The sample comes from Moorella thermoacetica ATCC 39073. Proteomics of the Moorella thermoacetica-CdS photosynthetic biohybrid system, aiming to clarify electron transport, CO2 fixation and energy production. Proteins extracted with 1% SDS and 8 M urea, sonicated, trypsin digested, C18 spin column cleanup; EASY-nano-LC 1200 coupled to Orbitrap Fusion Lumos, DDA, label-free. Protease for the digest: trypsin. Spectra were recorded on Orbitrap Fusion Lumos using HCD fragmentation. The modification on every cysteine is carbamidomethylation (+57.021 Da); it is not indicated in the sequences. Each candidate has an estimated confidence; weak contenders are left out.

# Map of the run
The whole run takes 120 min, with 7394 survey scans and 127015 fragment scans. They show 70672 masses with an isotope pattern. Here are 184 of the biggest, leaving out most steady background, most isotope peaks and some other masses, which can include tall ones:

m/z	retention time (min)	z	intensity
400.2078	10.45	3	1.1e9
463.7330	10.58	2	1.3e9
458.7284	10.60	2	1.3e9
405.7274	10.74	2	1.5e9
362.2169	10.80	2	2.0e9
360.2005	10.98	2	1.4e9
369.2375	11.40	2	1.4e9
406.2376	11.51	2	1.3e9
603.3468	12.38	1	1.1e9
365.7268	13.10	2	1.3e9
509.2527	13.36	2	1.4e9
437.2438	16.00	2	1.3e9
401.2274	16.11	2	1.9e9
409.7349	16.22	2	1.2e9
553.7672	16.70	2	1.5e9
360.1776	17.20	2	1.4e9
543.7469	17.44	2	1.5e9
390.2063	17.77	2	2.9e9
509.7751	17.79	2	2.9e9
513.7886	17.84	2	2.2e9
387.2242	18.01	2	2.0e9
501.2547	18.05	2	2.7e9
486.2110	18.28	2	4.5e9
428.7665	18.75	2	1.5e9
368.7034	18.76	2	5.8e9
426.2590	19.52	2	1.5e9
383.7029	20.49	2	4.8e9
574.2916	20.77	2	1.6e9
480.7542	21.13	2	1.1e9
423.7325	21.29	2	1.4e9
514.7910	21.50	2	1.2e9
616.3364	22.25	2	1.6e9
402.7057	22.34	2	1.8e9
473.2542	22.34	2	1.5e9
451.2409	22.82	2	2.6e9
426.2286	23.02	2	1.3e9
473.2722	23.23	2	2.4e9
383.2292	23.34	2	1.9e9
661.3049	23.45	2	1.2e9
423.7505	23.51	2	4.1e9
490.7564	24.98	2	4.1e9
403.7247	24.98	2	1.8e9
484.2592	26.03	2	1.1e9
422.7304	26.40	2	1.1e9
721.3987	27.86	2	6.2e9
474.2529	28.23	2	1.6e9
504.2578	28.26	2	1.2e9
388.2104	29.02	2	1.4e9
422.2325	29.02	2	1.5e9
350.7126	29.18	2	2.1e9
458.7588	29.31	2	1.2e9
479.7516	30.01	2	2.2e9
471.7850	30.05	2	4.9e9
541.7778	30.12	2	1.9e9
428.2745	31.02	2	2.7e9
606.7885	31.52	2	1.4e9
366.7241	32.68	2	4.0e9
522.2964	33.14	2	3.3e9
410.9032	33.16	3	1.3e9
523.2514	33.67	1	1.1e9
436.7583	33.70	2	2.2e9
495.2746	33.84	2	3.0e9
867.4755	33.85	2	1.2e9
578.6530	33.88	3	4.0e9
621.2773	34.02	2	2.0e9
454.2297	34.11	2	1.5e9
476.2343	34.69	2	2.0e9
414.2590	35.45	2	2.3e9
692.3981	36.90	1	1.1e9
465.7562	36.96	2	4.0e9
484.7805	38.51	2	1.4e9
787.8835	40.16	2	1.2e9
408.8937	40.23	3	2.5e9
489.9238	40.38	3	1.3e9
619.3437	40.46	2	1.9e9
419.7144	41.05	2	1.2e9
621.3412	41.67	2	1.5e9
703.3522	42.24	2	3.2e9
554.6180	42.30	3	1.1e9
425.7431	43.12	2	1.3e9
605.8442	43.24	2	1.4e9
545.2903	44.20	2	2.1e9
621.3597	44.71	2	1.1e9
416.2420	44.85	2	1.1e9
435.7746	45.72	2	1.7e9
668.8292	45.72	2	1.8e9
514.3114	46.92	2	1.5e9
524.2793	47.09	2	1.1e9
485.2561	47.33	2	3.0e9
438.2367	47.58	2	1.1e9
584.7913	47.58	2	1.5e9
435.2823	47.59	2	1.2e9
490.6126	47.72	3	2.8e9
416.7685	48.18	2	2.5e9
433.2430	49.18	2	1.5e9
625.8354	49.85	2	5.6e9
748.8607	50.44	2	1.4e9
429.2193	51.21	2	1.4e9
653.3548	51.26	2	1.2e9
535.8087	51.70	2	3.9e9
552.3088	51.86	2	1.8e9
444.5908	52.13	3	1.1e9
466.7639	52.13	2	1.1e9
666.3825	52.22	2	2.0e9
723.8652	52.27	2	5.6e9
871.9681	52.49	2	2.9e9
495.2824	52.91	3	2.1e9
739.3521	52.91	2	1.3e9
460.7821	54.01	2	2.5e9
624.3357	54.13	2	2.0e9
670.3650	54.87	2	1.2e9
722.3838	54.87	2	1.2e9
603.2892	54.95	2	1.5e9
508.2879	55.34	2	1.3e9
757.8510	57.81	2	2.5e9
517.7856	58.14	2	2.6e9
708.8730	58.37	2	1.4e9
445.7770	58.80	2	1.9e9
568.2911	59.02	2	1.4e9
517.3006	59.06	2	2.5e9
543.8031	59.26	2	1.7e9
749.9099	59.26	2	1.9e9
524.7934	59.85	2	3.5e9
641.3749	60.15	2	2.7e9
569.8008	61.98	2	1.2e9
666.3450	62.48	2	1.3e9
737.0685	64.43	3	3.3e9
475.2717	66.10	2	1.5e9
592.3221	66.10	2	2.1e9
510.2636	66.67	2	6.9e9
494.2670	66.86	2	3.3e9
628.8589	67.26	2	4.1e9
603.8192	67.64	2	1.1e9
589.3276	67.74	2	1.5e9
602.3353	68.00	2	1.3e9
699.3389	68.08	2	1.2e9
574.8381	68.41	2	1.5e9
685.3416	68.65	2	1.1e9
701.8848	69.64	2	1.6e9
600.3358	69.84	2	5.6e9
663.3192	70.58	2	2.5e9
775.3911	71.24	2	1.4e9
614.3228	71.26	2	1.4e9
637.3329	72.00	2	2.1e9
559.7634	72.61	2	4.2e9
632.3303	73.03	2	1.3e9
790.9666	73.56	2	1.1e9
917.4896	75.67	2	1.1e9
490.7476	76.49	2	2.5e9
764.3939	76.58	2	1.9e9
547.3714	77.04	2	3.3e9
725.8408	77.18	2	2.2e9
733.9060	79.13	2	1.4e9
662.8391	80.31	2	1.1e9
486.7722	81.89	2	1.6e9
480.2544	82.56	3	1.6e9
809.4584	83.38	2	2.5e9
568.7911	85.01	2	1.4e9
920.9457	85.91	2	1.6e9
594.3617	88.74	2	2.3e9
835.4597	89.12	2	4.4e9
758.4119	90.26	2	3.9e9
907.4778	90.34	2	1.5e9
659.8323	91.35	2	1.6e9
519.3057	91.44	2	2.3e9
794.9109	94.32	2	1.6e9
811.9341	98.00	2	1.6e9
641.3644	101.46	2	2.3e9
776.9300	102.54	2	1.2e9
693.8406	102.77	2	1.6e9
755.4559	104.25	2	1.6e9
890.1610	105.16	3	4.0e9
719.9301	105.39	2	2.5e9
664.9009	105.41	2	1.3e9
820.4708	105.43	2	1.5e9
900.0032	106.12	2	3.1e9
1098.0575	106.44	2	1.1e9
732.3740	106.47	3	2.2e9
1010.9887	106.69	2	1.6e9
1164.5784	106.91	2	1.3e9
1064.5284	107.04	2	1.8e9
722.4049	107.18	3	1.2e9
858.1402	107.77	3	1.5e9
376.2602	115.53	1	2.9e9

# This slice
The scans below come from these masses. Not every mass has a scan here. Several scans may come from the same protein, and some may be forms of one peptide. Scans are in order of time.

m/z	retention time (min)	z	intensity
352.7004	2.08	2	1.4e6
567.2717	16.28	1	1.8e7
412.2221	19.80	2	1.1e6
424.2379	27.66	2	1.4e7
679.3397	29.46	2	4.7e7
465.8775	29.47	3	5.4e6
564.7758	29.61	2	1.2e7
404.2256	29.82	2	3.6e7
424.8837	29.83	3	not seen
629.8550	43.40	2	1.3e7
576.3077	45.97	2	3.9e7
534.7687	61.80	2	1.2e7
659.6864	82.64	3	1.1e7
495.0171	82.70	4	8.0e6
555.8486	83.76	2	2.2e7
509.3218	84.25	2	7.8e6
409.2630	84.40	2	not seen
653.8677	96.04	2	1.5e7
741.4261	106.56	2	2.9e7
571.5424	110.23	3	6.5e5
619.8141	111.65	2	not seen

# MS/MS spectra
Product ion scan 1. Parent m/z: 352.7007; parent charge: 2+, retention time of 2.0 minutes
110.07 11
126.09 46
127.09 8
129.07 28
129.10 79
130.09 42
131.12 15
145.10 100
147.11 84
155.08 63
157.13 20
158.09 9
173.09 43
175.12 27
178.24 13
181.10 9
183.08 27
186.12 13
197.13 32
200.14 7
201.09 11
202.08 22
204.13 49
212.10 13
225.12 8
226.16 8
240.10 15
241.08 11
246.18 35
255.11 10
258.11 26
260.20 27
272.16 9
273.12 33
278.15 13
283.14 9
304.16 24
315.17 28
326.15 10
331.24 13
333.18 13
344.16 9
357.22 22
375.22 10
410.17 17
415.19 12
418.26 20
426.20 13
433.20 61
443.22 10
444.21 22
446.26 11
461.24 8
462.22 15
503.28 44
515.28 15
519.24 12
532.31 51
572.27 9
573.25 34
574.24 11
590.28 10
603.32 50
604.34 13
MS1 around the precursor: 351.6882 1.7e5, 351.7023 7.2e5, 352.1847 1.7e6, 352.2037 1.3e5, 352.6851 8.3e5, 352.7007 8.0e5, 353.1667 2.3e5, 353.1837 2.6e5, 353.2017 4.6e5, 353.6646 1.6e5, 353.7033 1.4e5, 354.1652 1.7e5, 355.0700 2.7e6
Possible identities: {"TANSALK": "secure, 98%"}
Source protein: Uncharacterized protein (MOOR_16160, A0A1J5JYR3, Neomoorella thermoacetica)
Explained peaks: 129.10 y1-18, 130.09 y1-17, 145.10 a2, 147.11 y1, 155.08 b2-18, 173.09 b2, 255.11 ANS-18 internal, 260.20 y2, 272.16 SAL internal, 273.12 ANS internal, 331.24 y3, 344.16 ANSA internal, 418.26 y4, 515.28 y5-17, 532.31 y5
Looks chimeric with: EAGAEVK/2 at m/z 352.18, with 201.09 b2, 246.18 y2, 258.11 b3, 375.22 y3, 446.26 y4, 503.28 y5

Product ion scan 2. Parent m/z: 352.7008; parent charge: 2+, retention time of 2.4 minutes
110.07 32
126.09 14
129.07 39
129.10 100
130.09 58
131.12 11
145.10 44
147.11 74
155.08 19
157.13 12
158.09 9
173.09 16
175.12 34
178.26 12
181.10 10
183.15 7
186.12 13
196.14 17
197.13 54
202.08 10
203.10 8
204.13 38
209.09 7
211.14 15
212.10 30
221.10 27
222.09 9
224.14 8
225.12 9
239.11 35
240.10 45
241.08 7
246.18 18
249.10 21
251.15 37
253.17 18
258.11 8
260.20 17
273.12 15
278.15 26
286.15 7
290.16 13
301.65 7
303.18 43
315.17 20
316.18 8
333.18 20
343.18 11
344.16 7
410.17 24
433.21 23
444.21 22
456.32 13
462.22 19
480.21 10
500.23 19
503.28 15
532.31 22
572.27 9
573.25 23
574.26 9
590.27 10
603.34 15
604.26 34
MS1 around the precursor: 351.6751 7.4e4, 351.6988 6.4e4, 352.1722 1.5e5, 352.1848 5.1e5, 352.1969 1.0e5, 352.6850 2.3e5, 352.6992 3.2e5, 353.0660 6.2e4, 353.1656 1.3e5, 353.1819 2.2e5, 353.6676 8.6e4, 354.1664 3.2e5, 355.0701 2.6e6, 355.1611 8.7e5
Same precursor as scan 1 and at about the same time. The peaks in common include scan 1's b2, y1, y2 and y5.
Possible identities: {"TANSALK": "secure, 98%"}
Source protein: Uncharacterized protein (MOOR_16160, A0A1J5JYR3, Neomoorella thermoacetica)
Explained peaks: 129.10 y1-18, 130.09 y1-17, 145.10 a2, 147.11 y1, 155.08 b2-18, 173.09 b2, 260.20 y2, 532.31 y5

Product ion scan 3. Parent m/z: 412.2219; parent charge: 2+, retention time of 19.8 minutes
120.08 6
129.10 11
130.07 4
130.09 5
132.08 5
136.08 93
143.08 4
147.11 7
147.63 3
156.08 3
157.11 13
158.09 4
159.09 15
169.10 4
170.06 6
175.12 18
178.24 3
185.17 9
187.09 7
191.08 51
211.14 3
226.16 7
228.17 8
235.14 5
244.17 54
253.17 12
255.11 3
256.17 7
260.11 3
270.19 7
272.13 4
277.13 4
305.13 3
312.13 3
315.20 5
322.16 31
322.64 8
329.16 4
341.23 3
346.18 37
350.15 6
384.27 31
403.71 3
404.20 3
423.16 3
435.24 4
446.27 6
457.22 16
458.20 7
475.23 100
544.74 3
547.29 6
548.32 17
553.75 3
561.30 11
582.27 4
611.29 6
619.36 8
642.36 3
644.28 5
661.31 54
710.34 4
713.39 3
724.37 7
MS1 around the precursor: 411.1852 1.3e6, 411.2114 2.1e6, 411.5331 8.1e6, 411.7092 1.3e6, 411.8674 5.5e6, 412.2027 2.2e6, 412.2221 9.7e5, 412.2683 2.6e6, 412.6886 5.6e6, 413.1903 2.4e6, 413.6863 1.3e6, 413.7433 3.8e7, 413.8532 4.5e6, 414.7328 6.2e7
Possible identities: {"IVGYM(ox)PK": "probable, 95%"}
Source protein: Thioredoxin (Moth_0927, Q2RJZ5)
Explained peaks: 129.10 y1-18, 130.09 y1-17, 136.08 immonium Y, 147.11 y1, 185.17 a2, 226.16 y2-18, 244.17 y2, 403.71 parent-17^2+, 547.29 y5-64, 611.29 y5, 710.34 y6

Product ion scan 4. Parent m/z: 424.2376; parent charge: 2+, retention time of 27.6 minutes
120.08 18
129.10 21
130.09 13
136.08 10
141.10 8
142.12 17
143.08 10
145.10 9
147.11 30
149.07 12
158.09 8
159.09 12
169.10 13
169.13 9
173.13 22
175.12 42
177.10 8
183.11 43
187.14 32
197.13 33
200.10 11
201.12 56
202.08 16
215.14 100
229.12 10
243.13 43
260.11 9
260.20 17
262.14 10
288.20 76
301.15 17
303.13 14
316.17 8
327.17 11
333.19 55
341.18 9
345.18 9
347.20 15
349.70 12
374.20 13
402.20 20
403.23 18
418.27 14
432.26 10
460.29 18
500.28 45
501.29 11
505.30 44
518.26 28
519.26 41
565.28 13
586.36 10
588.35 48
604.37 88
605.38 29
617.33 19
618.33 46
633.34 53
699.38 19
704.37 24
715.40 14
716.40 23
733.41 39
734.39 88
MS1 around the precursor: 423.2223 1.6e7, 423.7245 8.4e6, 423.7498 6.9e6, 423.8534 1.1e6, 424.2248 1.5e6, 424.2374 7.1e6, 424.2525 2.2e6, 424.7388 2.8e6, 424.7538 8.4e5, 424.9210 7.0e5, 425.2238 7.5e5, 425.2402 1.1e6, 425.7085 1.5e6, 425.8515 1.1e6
Possible identities: {"ITSNVWK": "probable, 95%"}
Source protein: Peptide deformylase (def, Q2RK25)
Explained peaks: 129.10 y1-18, 130.09 y1-17, 147.11 y1, 159.09 immonium W, 187.14 a2, 197.13 b2-18, 215.14 b2, 301.15 SNV internal, 303.13 TSN internal, 316.17 y2-17, 333.19 y2, 402.20 TSNV internal, 432.26 y3, 633.34 y5, 734.39 y6
Looks chimeric with: LEVSGTIK/2 at m/z 423.75, with 243.13 b2, 260.20 y2, 418.27 y4, 505.30 y5, 604.37 y6, 733.41 y7

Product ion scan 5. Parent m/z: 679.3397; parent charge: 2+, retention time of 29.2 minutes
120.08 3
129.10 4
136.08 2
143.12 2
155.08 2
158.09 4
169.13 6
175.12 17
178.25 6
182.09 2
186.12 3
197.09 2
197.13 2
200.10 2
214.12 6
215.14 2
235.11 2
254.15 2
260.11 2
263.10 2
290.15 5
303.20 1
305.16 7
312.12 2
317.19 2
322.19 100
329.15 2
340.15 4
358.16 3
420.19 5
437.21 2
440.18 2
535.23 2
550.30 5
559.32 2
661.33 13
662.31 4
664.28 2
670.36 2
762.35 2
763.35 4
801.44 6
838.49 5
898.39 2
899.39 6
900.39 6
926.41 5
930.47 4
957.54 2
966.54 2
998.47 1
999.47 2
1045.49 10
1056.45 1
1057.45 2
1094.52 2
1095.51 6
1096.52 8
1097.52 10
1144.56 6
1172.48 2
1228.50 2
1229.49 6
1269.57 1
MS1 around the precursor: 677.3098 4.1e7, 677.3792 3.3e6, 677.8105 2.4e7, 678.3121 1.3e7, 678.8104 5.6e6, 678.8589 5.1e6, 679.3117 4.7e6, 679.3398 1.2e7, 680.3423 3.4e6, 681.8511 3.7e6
Possible identities: {"VNVDENQELAAR": "secure, 99%"}
Source protein: Thioredoxin (Moth_0927, Q2RJZ5)
Explained peaks: 158.09 y1-17, 175.12 y1, 186.12 a2, 197.09 b2-17, 214.12 b2, 317.19 y3, 559.32 y5, 930.47 y8, 1045.49 y9, 1094.52 b10-18, 1144.56 y10

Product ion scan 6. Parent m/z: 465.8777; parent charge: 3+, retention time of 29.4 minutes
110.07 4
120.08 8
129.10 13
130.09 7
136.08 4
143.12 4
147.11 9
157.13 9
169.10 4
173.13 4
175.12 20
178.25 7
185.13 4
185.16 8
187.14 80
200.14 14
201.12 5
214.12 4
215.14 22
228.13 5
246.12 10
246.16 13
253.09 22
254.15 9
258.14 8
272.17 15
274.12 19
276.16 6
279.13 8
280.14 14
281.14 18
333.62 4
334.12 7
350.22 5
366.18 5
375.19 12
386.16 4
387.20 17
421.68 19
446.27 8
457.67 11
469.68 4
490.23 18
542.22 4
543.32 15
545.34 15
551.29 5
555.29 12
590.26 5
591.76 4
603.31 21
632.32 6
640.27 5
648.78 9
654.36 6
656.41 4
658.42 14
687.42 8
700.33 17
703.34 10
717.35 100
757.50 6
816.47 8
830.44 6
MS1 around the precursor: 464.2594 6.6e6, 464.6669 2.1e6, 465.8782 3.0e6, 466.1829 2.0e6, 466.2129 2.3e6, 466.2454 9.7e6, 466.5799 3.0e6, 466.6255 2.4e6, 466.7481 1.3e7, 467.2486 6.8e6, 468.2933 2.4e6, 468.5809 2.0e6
Possible identities: {"VNVDENQELAAR with a calcium ion in place of two protons (+37.947 Da) (unlocalised)": "uncertain, 40%", "other": "uncertain, 60%"}
Source protein: Thioredoxin (Moth_0927, Q2RJZ5), if the peptide is right
Explained peaks: 175.12 y1, 214.12 b2, 246.16 y2, 542.22 y9^2+, 591.76 y10^2+, 640.27 y11-17^2+, 648.78 y11^2+

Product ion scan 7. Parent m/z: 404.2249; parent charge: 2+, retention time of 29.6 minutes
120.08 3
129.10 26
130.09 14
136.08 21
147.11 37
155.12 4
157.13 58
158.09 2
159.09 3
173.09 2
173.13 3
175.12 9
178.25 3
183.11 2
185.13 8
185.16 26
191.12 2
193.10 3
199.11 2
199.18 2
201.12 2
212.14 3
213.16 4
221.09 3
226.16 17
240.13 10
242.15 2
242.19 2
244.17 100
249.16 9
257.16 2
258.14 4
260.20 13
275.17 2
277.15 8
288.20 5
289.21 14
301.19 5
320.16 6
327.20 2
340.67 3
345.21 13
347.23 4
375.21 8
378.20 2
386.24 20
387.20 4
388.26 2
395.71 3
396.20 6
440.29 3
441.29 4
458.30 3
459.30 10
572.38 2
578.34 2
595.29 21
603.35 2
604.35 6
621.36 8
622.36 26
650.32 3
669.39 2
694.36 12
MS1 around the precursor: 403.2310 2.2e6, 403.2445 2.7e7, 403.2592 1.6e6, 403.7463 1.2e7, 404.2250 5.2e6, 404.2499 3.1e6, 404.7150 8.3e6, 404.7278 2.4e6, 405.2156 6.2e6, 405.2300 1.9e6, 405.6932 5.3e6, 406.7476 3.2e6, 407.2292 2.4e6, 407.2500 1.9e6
Relative to scan 3, this peptide measures about 15.99 Da lighter. The peaks in common include that scan's y1 and y2. Shifted by that mass: scan 3's y5 to 595.29, y6 to 694.36.
Possible identities: {"IVGYMPK": "secure, 98%"}
Source protein: Thioredoxin (Moth_0927, Q2RJZ5)
Explained peaks: 129.10 y1-18, 130.09 y1-17, 136.08 immonium Y, 147.11 y1, 185.16 a2, 193.10 GY-28 internal, 213.16 b2, 221.09 GY internal, 226.16 y2-18, 242.19 a3, 244.17 y2, 320.16 VGY internal, 375.21 y3, 395.71 parent-17^2+, 595.29 y5, 694.36 y6

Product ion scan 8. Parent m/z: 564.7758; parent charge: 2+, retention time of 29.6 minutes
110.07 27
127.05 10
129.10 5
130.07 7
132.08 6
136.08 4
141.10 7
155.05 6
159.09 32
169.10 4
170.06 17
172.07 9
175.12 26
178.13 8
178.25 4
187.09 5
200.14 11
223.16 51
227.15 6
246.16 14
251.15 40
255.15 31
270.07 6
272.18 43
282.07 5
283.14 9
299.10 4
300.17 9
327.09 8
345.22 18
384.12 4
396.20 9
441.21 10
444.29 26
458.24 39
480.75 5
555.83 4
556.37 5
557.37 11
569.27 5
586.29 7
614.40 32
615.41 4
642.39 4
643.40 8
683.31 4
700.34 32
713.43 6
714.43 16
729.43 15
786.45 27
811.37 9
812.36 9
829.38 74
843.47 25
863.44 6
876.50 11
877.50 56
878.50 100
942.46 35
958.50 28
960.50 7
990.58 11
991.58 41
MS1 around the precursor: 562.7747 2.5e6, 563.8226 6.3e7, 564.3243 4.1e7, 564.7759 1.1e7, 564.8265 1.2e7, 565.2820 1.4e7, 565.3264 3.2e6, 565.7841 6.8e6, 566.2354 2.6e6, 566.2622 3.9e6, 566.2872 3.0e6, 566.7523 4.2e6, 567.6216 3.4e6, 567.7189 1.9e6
Possible identities: {"WLENQPGER": "secure, 99%"}
Source protein: Peptide deformylase (def, Q2RK25)
Explained peaks: 159.09 immonium W, 175.12 y1, 272.18 a2, 300.17 b2, 441.21 y4-17, 458.24 y4, 569.27 y5-17, 586.29 y5, 683.31 y6-17, 700.34 y6, 811.37 y7-18, 812.36 y7-17, 829.38 y7, 942.46 y8

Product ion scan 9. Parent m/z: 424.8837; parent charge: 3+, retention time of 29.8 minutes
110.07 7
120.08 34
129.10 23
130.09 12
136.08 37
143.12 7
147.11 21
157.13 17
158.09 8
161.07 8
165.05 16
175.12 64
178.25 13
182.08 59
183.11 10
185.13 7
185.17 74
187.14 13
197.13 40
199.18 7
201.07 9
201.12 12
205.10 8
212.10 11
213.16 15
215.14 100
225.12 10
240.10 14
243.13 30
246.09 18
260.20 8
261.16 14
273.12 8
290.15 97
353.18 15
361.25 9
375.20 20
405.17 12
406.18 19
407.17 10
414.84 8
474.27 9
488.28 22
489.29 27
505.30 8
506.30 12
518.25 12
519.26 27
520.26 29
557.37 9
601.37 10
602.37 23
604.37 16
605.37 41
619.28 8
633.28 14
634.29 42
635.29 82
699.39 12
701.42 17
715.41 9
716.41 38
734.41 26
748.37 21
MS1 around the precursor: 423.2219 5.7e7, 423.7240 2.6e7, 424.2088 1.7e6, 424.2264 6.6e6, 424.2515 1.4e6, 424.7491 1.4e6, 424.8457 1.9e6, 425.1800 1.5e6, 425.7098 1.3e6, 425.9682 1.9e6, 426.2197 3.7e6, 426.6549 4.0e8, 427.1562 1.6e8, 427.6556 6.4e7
Possible identities: no peptide assigned

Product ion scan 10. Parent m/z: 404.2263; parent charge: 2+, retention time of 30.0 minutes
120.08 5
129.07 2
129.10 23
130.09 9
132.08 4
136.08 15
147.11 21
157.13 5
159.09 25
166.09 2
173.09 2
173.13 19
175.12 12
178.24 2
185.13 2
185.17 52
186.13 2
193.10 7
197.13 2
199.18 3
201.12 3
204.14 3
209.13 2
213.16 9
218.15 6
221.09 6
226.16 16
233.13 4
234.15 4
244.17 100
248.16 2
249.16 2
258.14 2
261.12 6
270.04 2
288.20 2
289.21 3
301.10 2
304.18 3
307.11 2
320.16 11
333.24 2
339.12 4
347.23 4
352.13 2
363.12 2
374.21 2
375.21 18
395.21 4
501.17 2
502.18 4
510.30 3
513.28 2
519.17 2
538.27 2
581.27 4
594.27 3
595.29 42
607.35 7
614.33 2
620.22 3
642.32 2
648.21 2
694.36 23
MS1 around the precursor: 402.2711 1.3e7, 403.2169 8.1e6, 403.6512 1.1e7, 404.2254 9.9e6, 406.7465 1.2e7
The same precursor as scan 7 and at about the same time. The peaks in common include scan 7's b2, y1, y2, y3, y5 and y6.
Possible identities: {"IVGYMPK": "secure, 99%"}
Source protein: Thioredoxin (Moth_0927, Q2RJZ5)
Explained peaks: 129.10 y1-18, 130.09 y1-17, 136.08 immonium Y, 147.11 y1, 185.17 a2, 193.10 GY-28 internal, 213.16 b2, 221.09 GY internal, 226.16 y2-18, 244.17 y2, 261.12 y4-17^2+, 320.16 VGY internal, 352.13 GYM internal, 375.21 y3, 538.27 y4, 595.29 y5, 694.36 y6

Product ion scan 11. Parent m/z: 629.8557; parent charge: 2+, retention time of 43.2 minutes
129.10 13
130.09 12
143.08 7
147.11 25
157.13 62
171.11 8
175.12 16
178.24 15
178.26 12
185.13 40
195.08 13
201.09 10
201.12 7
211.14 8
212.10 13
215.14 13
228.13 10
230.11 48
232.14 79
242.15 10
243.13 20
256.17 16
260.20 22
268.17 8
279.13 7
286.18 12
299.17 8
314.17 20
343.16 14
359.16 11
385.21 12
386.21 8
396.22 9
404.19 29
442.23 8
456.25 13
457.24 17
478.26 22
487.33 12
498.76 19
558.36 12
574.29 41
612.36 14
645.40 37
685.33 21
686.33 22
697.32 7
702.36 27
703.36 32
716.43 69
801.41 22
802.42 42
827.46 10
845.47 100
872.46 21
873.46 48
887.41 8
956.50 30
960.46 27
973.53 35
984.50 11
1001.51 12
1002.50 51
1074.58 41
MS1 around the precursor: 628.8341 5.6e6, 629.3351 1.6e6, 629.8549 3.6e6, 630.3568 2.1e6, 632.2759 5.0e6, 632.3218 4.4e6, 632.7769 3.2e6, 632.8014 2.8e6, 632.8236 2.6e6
Possible identities: {"ALTQEASANILK": "secure, 99%"}
Source protein: Uncharacterized protein (MOOR_16160, A0A1J5JYR3, Neomoorella thermoacetica)
Explained peaks: 129.10 y1-18, 130.09 y1-17, 147.11 y1, 157.13 a2, 185.13 b2, 212.10 ASA-18 internal, 230.11 ASA internal, 260.20 y2, 268.17 b3-18, 286.18 b3, 299.17 ANI internal, 359.16 TQE internal, 386.21 SANI internal, 396.22 b4-18, 478.26 y9-18^2+, 487.33 y4, 558.36 y5, 645.40 y6, 716.43 y7, 827.46 y8-18, 845.47 y8, 956.50 y9-17, 973.53 y9, 1074.58 y10

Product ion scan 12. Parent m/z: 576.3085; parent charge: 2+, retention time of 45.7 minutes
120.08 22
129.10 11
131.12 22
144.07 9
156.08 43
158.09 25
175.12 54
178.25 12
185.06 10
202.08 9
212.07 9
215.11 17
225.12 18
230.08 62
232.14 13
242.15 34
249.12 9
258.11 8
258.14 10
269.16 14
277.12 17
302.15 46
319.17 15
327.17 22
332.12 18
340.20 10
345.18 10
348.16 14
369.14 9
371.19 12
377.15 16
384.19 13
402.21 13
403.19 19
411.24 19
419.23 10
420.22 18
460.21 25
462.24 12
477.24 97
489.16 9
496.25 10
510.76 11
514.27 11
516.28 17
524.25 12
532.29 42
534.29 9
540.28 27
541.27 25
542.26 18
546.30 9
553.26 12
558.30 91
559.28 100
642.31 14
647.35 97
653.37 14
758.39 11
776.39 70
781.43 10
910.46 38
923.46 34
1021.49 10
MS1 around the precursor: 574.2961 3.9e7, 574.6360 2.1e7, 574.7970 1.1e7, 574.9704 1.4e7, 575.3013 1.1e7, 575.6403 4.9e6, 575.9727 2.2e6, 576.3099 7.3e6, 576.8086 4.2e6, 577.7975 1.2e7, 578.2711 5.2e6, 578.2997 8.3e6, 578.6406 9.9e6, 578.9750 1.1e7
Possible identities: {"LQEQLEAAIH": "secure, 99%"}
Source protein: Thioredoxin (Moth_0927, Q2RJZ5)
Explained peaks: 156.08 y1, 225.12 b2-17, 242.15 b2, 269.16 y2, 340.20 y3, 371.19 b3, 411.24 y4, 510.76 y9-18^2+, 540.28 y5, 653.37 y6, 781.43 y7, 910.46 y8, 1021.49 y9-17

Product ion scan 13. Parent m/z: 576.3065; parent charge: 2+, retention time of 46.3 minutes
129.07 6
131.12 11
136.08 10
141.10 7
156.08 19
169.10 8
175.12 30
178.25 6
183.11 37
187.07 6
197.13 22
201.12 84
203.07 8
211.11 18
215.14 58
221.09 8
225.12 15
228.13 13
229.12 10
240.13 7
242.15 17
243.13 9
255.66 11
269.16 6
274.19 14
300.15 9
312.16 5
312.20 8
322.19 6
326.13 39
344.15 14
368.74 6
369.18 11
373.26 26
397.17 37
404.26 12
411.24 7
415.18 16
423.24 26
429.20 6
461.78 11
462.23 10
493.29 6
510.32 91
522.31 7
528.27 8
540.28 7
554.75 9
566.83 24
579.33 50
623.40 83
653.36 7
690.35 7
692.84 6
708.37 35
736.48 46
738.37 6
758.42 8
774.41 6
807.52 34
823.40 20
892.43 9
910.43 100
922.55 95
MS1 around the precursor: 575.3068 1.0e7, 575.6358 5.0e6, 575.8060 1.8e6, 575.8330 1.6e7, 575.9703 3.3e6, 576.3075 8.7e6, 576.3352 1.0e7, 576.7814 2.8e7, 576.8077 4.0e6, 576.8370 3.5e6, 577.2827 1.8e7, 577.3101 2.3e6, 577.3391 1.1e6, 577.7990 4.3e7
The same precursor as scan 12. The peaks in common include scan 12's b2, y1, y2, y4, y5 and y6.
Possible identities: {"LQEQLEAAIH": "probable, 90%"}
Source protein: Thioredoxin (Moth_0927, Q2RJZ5)
Explained peaks: 156.08 y1, 225.12 b2-17, 242.15 b2, 269.16 y2, 322.19 y3-18, 411.24 y4, 540.28 y5, 653.36 y6
Looks chimeric with: EVDALIHVVR/2 at m/z 575.83, with 175.12 y1, 229.12 b2, 274.19 y2, 344.15 b3, 373.26 y3, 415.18 b4, 510.32 y4, 528.27 b5, 623.40 y5, 736.48 y6, 807.52 y7, 922.55 y8

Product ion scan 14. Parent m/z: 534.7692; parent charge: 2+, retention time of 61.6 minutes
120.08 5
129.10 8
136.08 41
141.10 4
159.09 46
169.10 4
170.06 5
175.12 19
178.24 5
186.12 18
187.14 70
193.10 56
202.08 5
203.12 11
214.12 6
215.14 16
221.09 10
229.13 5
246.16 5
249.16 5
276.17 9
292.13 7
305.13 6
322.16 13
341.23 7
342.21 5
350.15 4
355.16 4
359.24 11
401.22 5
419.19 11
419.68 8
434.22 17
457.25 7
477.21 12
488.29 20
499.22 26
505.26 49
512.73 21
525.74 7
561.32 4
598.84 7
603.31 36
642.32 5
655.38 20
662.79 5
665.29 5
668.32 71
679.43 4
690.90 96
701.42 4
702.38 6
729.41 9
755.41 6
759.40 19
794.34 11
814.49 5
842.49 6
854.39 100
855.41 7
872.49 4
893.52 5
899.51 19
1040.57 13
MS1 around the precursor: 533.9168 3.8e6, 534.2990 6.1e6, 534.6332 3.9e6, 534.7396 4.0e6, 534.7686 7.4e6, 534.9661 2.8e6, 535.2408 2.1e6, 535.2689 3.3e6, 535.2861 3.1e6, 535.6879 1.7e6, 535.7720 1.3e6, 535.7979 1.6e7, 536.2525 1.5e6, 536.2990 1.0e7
Possible identities: {"TLWYAGMAR": "secure, 99%"}
Source protein: Uncharacterized protein (MOOR_16160, A0A1J5JYR3, Neomoorella thermoacetica)
Explained peaks: 136.08 immonium Y, 159.09 immonium W, 175.12 y1, 187.14 a2, 215.14 b2, 229.13 y2-17, 246.16 y2, 322.16 WY-28 internal, 350.15 WY internal, 401.22 b3, 419.19 y7-17^2+, 434.22 y4, 505.26 y5, 668.32 y6, 854.39 y7
Looks chimeric with: GYALRPALGVDELAR/3 at m/z 534.30, with 221.09 b2, 292.13 b3, 359.24 y3, 488.29 y4, 561.32 b5, 603.31 y5, 702.38 y6, 729.41 b7, 759.40 y7, 842.49 b8, 899.51 b9, 1040.57 y10

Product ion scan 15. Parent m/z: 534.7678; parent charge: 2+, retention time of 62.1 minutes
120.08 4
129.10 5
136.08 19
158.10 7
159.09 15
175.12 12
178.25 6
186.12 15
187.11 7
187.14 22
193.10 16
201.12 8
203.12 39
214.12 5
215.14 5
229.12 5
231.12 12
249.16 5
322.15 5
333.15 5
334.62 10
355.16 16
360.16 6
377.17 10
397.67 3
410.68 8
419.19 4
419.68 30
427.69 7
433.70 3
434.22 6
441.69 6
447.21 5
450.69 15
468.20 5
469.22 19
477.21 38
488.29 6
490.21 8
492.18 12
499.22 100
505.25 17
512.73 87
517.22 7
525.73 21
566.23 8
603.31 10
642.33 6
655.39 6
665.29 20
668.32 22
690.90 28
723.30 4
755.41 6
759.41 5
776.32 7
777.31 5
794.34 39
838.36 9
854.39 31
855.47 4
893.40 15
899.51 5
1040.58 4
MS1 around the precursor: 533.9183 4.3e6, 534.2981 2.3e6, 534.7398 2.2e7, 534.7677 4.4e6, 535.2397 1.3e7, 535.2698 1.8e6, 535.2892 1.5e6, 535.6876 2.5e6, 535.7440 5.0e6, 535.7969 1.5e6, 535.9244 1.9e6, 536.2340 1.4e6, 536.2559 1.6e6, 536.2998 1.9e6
Same precursor as scan 14 and at about the same time. Recurring here: scan 14's b2, y1, y4, y5, y6 and y7.
Possible identities: {"TLWYAGMAR": "secure, 99%"}
Source protein: Uncharacterized protein (MOOR_16160, A0A1J5JYR3, Neomoorella thermoacetica)
Explained peaks: 136.08 immonium Y, 159.09 immonium W, 175.12 y1, 187.14 a2, 215.14 b2, 419.19 y7-17^2+, 434.22 y4, 505.25 y5, 668.32 y6, 854.39 y7

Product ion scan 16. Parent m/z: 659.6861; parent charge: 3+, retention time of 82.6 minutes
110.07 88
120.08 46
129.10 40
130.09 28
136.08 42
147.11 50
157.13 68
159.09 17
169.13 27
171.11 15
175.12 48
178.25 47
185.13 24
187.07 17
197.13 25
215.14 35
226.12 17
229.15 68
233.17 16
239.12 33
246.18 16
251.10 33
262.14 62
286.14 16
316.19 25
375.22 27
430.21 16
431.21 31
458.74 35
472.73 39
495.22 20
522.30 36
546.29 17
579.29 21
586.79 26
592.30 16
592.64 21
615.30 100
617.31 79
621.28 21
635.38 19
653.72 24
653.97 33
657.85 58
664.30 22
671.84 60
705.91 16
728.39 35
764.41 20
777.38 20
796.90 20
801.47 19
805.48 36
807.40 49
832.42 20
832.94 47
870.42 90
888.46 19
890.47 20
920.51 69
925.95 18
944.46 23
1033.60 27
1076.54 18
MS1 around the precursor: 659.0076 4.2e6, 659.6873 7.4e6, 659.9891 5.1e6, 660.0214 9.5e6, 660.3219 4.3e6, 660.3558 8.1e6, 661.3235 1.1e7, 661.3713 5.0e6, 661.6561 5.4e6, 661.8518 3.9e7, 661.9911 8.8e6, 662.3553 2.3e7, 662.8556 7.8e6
Possible identities: {"ALQHEIDHLDGILFIDK": "secure, 99%"}
Source protein: Peptide deformylase (def, Q2RK25)
Explained peaks: 110.07 immonium H, 120.08 immonium F, 129.10 y1-18, 130.09 y1-17, 147.11 y1, 157.13 a2, 171.11 GI internal, 185.13 b2, 262.14 y2, 286.14 LDG internal, 375.22 y3, 472.73 b8^2+, 495.22 HEID internal, 522.30 y4, 579.29 b5, 586.79 b10^2+, 615.30 b11^2+, 635.38 y5, 671.84 b12^2+, 728.39 b13^2+, 764.41 y13^2+, 805.48 y7, 807.40 b7, 832.94 y14^2+, 888.46 y15-17^2+, 920.51 y8, 944.46 b8, 1033.60 y9
Looks chimeric with: EIGELIADAMEK/2 at m/z 659.83, with 664.30 y6, 777.38 y7, 890.47 y8, 1076.54 y10

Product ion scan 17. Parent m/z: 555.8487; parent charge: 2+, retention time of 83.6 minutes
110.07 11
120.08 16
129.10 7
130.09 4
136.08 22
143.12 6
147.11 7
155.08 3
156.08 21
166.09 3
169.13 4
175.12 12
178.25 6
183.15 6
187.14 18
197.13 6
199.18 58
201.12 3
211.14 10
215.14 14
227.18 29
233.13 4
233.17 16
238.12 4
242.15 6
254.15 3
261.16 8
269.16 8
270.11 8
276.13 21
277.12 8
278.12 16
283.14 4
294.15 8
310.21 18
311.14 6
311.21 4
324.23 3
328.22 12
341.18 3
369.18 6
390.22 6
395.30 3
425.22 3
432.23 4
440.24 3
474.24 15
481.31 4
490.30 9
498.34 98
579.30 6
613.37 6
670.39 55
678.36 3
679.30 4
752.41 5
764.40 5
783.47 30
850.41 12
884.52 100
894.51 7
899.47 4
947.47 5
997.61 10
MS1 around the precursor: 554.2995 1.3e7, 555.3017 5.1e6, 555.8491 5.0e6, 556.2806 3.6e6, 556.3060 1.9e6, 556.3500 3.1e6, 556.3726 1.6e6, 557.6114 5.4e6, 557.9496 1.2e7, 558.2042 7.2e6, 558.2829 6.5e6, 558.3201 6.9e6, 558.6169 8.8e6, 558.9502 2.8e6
Possible identities: {"ILTLGDPLLR": "uncertain, 50%", "ILTLGDPILR": "uncertain, 50%"}
These differ only by I and L, which have the same mass.
Source protein: Peptide deformylase (def, Q2RK25)
Explained peaks (first sequence): 175.12 y1, 183.15 PL-28 internal, 187.14 LT-28 internal, 197.13 LT-18 internal, 199.18 a2, 211.14 PL internal, 215.14 LT internal, 227.18 b2, 270.11 GDP internal, 310.21 b3-18, 324.23 PLL internal, 328.22 b3, 481.31 y4-17, 490.30 y9-18^2+, 498.34 y4, 670.39 y6, 783.47 y7, 884.52 y8, 997.61 y9

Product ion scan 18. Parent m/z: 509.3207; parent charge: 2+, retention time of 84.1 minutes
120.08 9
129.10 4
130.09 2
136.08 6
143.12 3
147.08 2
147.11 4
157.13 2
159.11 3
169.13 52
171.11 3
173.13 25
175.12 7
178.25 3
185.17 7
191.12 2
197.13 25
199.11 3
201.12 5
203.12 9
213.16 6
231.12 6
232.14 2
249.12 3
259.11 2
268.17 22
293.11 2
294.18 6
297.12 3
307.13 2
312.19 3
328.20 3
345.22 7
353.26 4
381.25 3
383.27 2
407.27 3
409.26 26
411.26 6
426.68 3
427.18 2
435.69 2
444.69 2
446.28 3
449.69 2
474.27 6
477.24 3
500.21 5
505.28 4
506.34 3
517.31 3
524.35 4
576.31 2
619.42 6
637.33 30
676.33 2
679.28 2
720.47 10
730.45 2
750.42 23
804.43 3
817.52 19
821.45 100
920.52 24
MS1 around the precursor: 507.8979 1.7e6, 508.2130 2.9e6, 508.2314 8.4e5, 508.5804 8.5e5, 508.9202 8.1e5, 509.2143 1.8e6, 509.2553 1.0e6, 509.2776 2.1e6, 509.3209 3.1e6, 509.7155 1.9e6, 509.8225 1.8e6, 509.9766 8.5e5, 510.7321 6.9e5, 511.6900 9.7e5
Possible identities: {"SIPTLVIFK": "secure, 99%"}
Source protein: Thioredoxin (Moth_0927, Q2RJZ5)
Explained peaks: 120.08 immonium F, 129.10 y1-18, 130.09 y1-17, 147.11 y1, 173.13 a2, 201.12 b2, 294.18 y2, 312.19 IPT internal, 407.27 y3, 409.26 y7^2+, 411.26 PTLV internal, 506.34 y4, 524.35 PTLVI internal, 619.42 y5, 720.47 y6, 817.52 y7

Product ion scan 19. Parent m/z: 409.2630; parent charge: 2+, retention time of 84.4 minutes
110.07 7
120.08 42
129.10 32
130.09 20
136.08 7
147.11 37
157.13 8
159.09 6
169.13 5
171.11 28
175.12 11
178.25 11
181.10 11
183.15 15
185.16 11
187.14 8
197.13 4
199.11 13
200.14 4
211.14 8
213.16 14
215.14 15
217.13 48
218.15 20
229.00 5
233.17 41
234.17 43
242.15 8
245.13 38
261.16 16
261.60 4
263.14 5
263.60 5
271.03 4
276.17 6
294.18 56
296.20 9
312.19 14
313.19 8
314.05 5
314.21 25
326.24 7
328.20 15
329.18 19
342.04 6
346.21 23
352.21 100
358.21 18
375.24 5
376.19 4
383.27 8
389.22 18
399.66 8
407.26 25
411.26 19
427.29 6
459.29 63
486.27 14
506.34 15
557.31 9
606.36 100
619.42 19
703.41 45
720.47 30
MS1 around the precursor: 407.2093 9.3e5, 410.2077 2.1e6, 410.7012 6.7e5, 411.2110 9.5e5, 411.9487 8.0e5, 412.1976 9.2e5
Against scan 18, this peptide measures about 200.12 Da lighter. Recurring here: scan 18's y1, y2, y3, y4, y5 and y6.
Possible identities: {"PTLVIFK": "secure, 99%"}
Source protein: Thioredoxin (Moth_0927, Q2RJZ5)
Explained peaks: 120.08 immonium F, 129.10 y1-18, 130.09 y1-17, 147.11 y1, 171.11 a2, 181.10 b2-18, 199.11 b2, 276.17 y2-18, 294.18 y2, 296.20 TLV-18 internal, 312.19 b3, 314.21 TLV internal, 326.24 LVI internal, 383.27 a4, 407.26 y3, 411.26 b4, 427.29 TLVI internal, 506.34 y4, 619.42 y5, 720.47 y6

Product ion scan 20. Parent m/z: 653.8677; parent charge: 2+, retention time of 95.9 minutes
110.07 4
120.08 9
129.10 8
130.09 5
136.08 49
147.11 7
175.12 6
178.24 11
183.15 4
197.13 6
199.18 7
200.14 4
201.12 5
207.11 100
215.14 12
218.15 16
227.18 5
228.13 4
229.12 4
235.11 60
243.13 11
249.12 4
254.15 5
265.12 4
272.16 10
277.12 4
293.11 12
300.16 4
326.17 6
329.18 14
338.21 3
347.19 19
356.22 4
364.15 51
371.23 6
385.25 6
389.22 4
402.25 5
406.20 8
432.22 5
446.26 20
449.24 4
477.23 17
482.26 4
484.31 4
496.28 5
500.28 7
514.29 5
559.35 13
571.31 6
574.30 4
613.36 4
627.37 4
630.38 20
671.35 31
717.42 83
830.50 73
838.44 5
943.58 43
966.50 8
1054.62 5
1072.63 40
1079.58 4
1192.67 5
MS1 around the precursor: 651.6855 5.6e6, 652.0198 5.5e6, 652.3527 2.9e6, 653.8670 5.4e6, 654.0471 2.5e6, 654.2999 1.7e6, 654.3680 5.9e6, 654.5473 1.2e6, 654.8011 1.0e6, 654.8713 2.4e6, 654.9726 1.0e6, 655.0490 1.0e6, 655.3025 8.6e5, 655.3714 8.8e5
Possible identities: {"AYELLSALVEAK": "secure, 99%"}
Source protein: Uncharacterized protein (MOOR_16160, A0A1J5JYR3, Neomoorella thermoacetica)
Explained peaks: 129.10 y1-18, 130.09 y1-17, 136.08 immonium Y, 147.11 y1, 199.18 LL-28 internal, 200.14 y2-18, 201.12 y2-17, 207.11 a2, 215.14 EL-28 internal, 218.15 y2, 227.18 LL internal, 229.12 VE internal, 235.11 b2, 243.13 EL internal, 254.15 LSA-18 internal, 265.12 YE-28 internal, 272.16 LSA internal, 293.11 YE internal, 300.16 VEA internal, 329.18 y3-18, 338.21 ELL-18 internal, 347.19 y3, 356.22 ELL internal, 364.15 b3, 371.23 SALV internal, 446.26 y4, 449.24 a4, 477.23 b4, 559.35 y5, 613.36 y6-17, 630.38 y6, 717.42 y7, 830.50 y8, 943.58 y9, 1054.62 y10-18, 1072.63 y10

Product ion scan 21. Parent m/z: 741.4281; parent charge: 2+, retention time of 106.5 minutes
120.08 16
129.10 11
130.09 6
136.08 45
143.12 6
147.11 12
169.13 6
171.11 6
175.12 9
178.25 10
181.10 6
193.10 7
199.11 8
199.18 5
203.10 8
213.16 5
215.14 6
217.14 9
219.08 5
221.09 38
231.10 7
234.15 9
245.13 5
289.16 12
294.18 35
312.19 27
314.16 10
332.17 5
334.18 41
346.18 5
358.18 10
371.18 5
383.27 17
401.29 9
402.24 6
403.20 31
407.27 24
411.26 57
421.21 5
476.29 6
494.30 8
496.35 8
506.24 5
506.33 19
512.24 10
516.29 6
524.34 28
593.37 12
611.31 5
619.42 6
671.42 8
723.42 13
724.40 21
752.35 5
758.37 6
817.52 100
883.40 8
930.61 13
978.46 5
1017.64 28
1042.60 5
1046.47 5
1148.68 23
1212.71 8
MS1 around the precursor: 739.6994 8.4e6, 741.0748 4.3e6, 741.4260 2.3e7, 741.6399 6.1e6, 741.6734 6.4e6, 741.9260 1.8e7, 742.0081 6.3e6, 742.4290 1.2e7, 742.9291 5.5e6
Compared with scan 18, the neutral mass is about 464.21 Da heavier. Shared peaks include that scan's y1, y2, y3, y4, y5 and y7.
Possible identities: {"YGIMSIPTLVIFK": "secure, 99%"}
Source protein: Thioredoxin (Moth_0927, Q2RJZ5)
Explained peaks: 120.08 immonium F, 129.10 y1-18, 130.09 y1-17, 136.08 immonium Y, 143.12 GI-28 internal, 147.11 y1, 171.11 GI internal, 181.10 PT-18 internal, 193.10 a2, 199.11 PT internal, 213.16 LV internal, 215.14 TL internal, 217.14 IM-28 internal, 219.08 MS internal, 221.09 b2, 245.13 IM internal, 294.18 y2, 312.19 IPT internal, 314.16 IMS-18 internal, 332.17 IMS internal, 334.18 b3, 407.27 y3, 411.26 PTLV internal, 506.33 y4, 524.34 PTLVI internal, 619.42 y5, 671.42 PTLVIF internal, 817.52 y7, 930.61 y8, 1017.64 y9, 1148.68 y10
Looks chimeric with: IIGDHTDMYAQGYFVYDSK/3 at m/z 741.67, with 234.15 y2, 512.24 y4, 611.31 y5, 752.35 b7, 758.37 y6, 883.40 b8, 978.46 y8, 1046.47 b9

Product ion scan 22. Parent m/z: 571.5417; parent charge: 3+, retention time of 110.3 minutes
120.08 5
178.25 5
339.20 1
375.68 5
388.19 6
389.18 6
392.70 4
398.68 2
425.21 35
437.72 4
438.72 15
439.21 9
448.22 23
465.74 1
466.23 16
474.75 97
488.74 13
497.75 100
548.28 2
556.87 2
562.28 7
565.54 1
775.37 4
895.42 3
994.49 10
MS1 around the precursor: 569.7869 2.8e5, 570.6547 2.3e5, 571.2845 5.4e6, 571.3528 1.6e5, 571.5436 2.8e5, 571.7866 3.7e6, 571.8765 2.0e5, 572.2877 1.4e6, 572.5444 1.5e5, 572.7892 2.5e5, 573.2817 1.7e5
Possible identities: no reliable match

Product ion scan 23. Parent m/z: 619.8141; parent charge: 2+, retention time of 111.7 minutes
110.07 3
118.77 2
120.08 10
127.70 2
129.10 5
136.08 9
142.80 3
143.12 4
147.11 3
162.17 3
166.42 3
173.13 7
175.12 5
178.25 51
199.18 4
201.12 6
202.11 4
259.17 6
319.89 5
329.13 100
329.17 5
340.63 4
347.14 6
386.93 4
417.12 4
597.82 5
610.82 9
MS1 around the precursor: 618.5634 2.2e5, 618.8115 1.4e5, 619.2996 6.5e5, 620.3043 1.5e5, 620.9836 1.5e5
Possible identities: no reliable match

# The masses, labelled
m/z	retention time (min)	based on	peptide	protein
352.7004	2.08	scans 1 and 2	TANSALK	Uncharacterized protein (A0A1J5JYR3)
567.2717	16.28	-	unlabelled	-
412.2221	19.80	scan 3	IVGYM(ox)PK	Thioredoxin (Q2RJZ5)
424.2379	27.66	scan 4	ITSNVWK	def
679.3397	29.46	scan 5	VNVDENQELAAR	Thioredoxin (Q2RJZ5)
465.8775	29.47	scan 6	VNVDENQELAAR with a calcium ion in place of two protons (+37.947 Da) (unlocalised) (only a guess)	Thioredoxin (Q2RJZ5), if the peptide is right
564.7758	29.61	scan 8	WLENQPGER	def
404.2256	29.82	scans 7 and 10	IVGYMPK	Thioredoxin (Q2RJZ5)
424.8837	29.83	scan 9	unlabelled	-
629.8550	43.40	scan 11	ALTQEASANILK	Uncharacterized protein (A0A1J5JYR3)
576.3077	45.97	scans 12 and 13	LQEQLEAAIH	Thioredoxin (Q2RJZ5)
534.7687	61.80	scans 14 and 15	TLWYAGMAR	Uncharacterized protein (A0A1J5JYR3)
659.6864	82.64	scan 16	ALQHEIDHLDGILFIDK	def
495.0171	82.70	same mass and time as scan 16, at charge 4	ALQHEIDHLDGILFIDK	def
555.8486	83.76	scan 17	ILTLGDPLLR (I or L uncertain)	def
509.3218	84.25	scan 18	SIPTLVIFK	Thioredoxin (Q2RJZ5)
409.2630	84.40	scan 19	PTLVIFK	Thioredoxin (Q2RJZ5)
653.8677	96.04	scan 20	AYELLSALVEAK	Uncharacterized protein (A0A1J5JYR3)
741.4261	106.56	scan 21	YGIMSIPTLVIFK	Thioredoxin (Q2RJZ5)
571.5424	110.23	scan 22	unlabelled	-
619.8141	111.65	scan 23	unlabelled	-

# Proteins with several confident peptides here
- Scans 1, 2, 11, 14, 15 and 20: 4 peptides of Uncharacterized protein (MOOR_16160, A0A1J5JYR3, Neomoorella thermoacetica). These scans cover residues 42-65 and 70-85 of its 213 residues.
- Scans 3, 5, 7, 10, 12, 13, 18, 19 and 21: 6 peptides of Thioredoxin (Moth_0927, Q2RJZ5). These scans cover residues 58-82, 90-96 and 99-108 of its 108 residues. Scan 6 may belong here too.
- Scans 4, 8, 16 and 17: 4 peptides of Peptide deformylase (def, Q2RK25). These scans cover residues 6-15, 24-30, 127-143 and 147-155 of its 155 residues.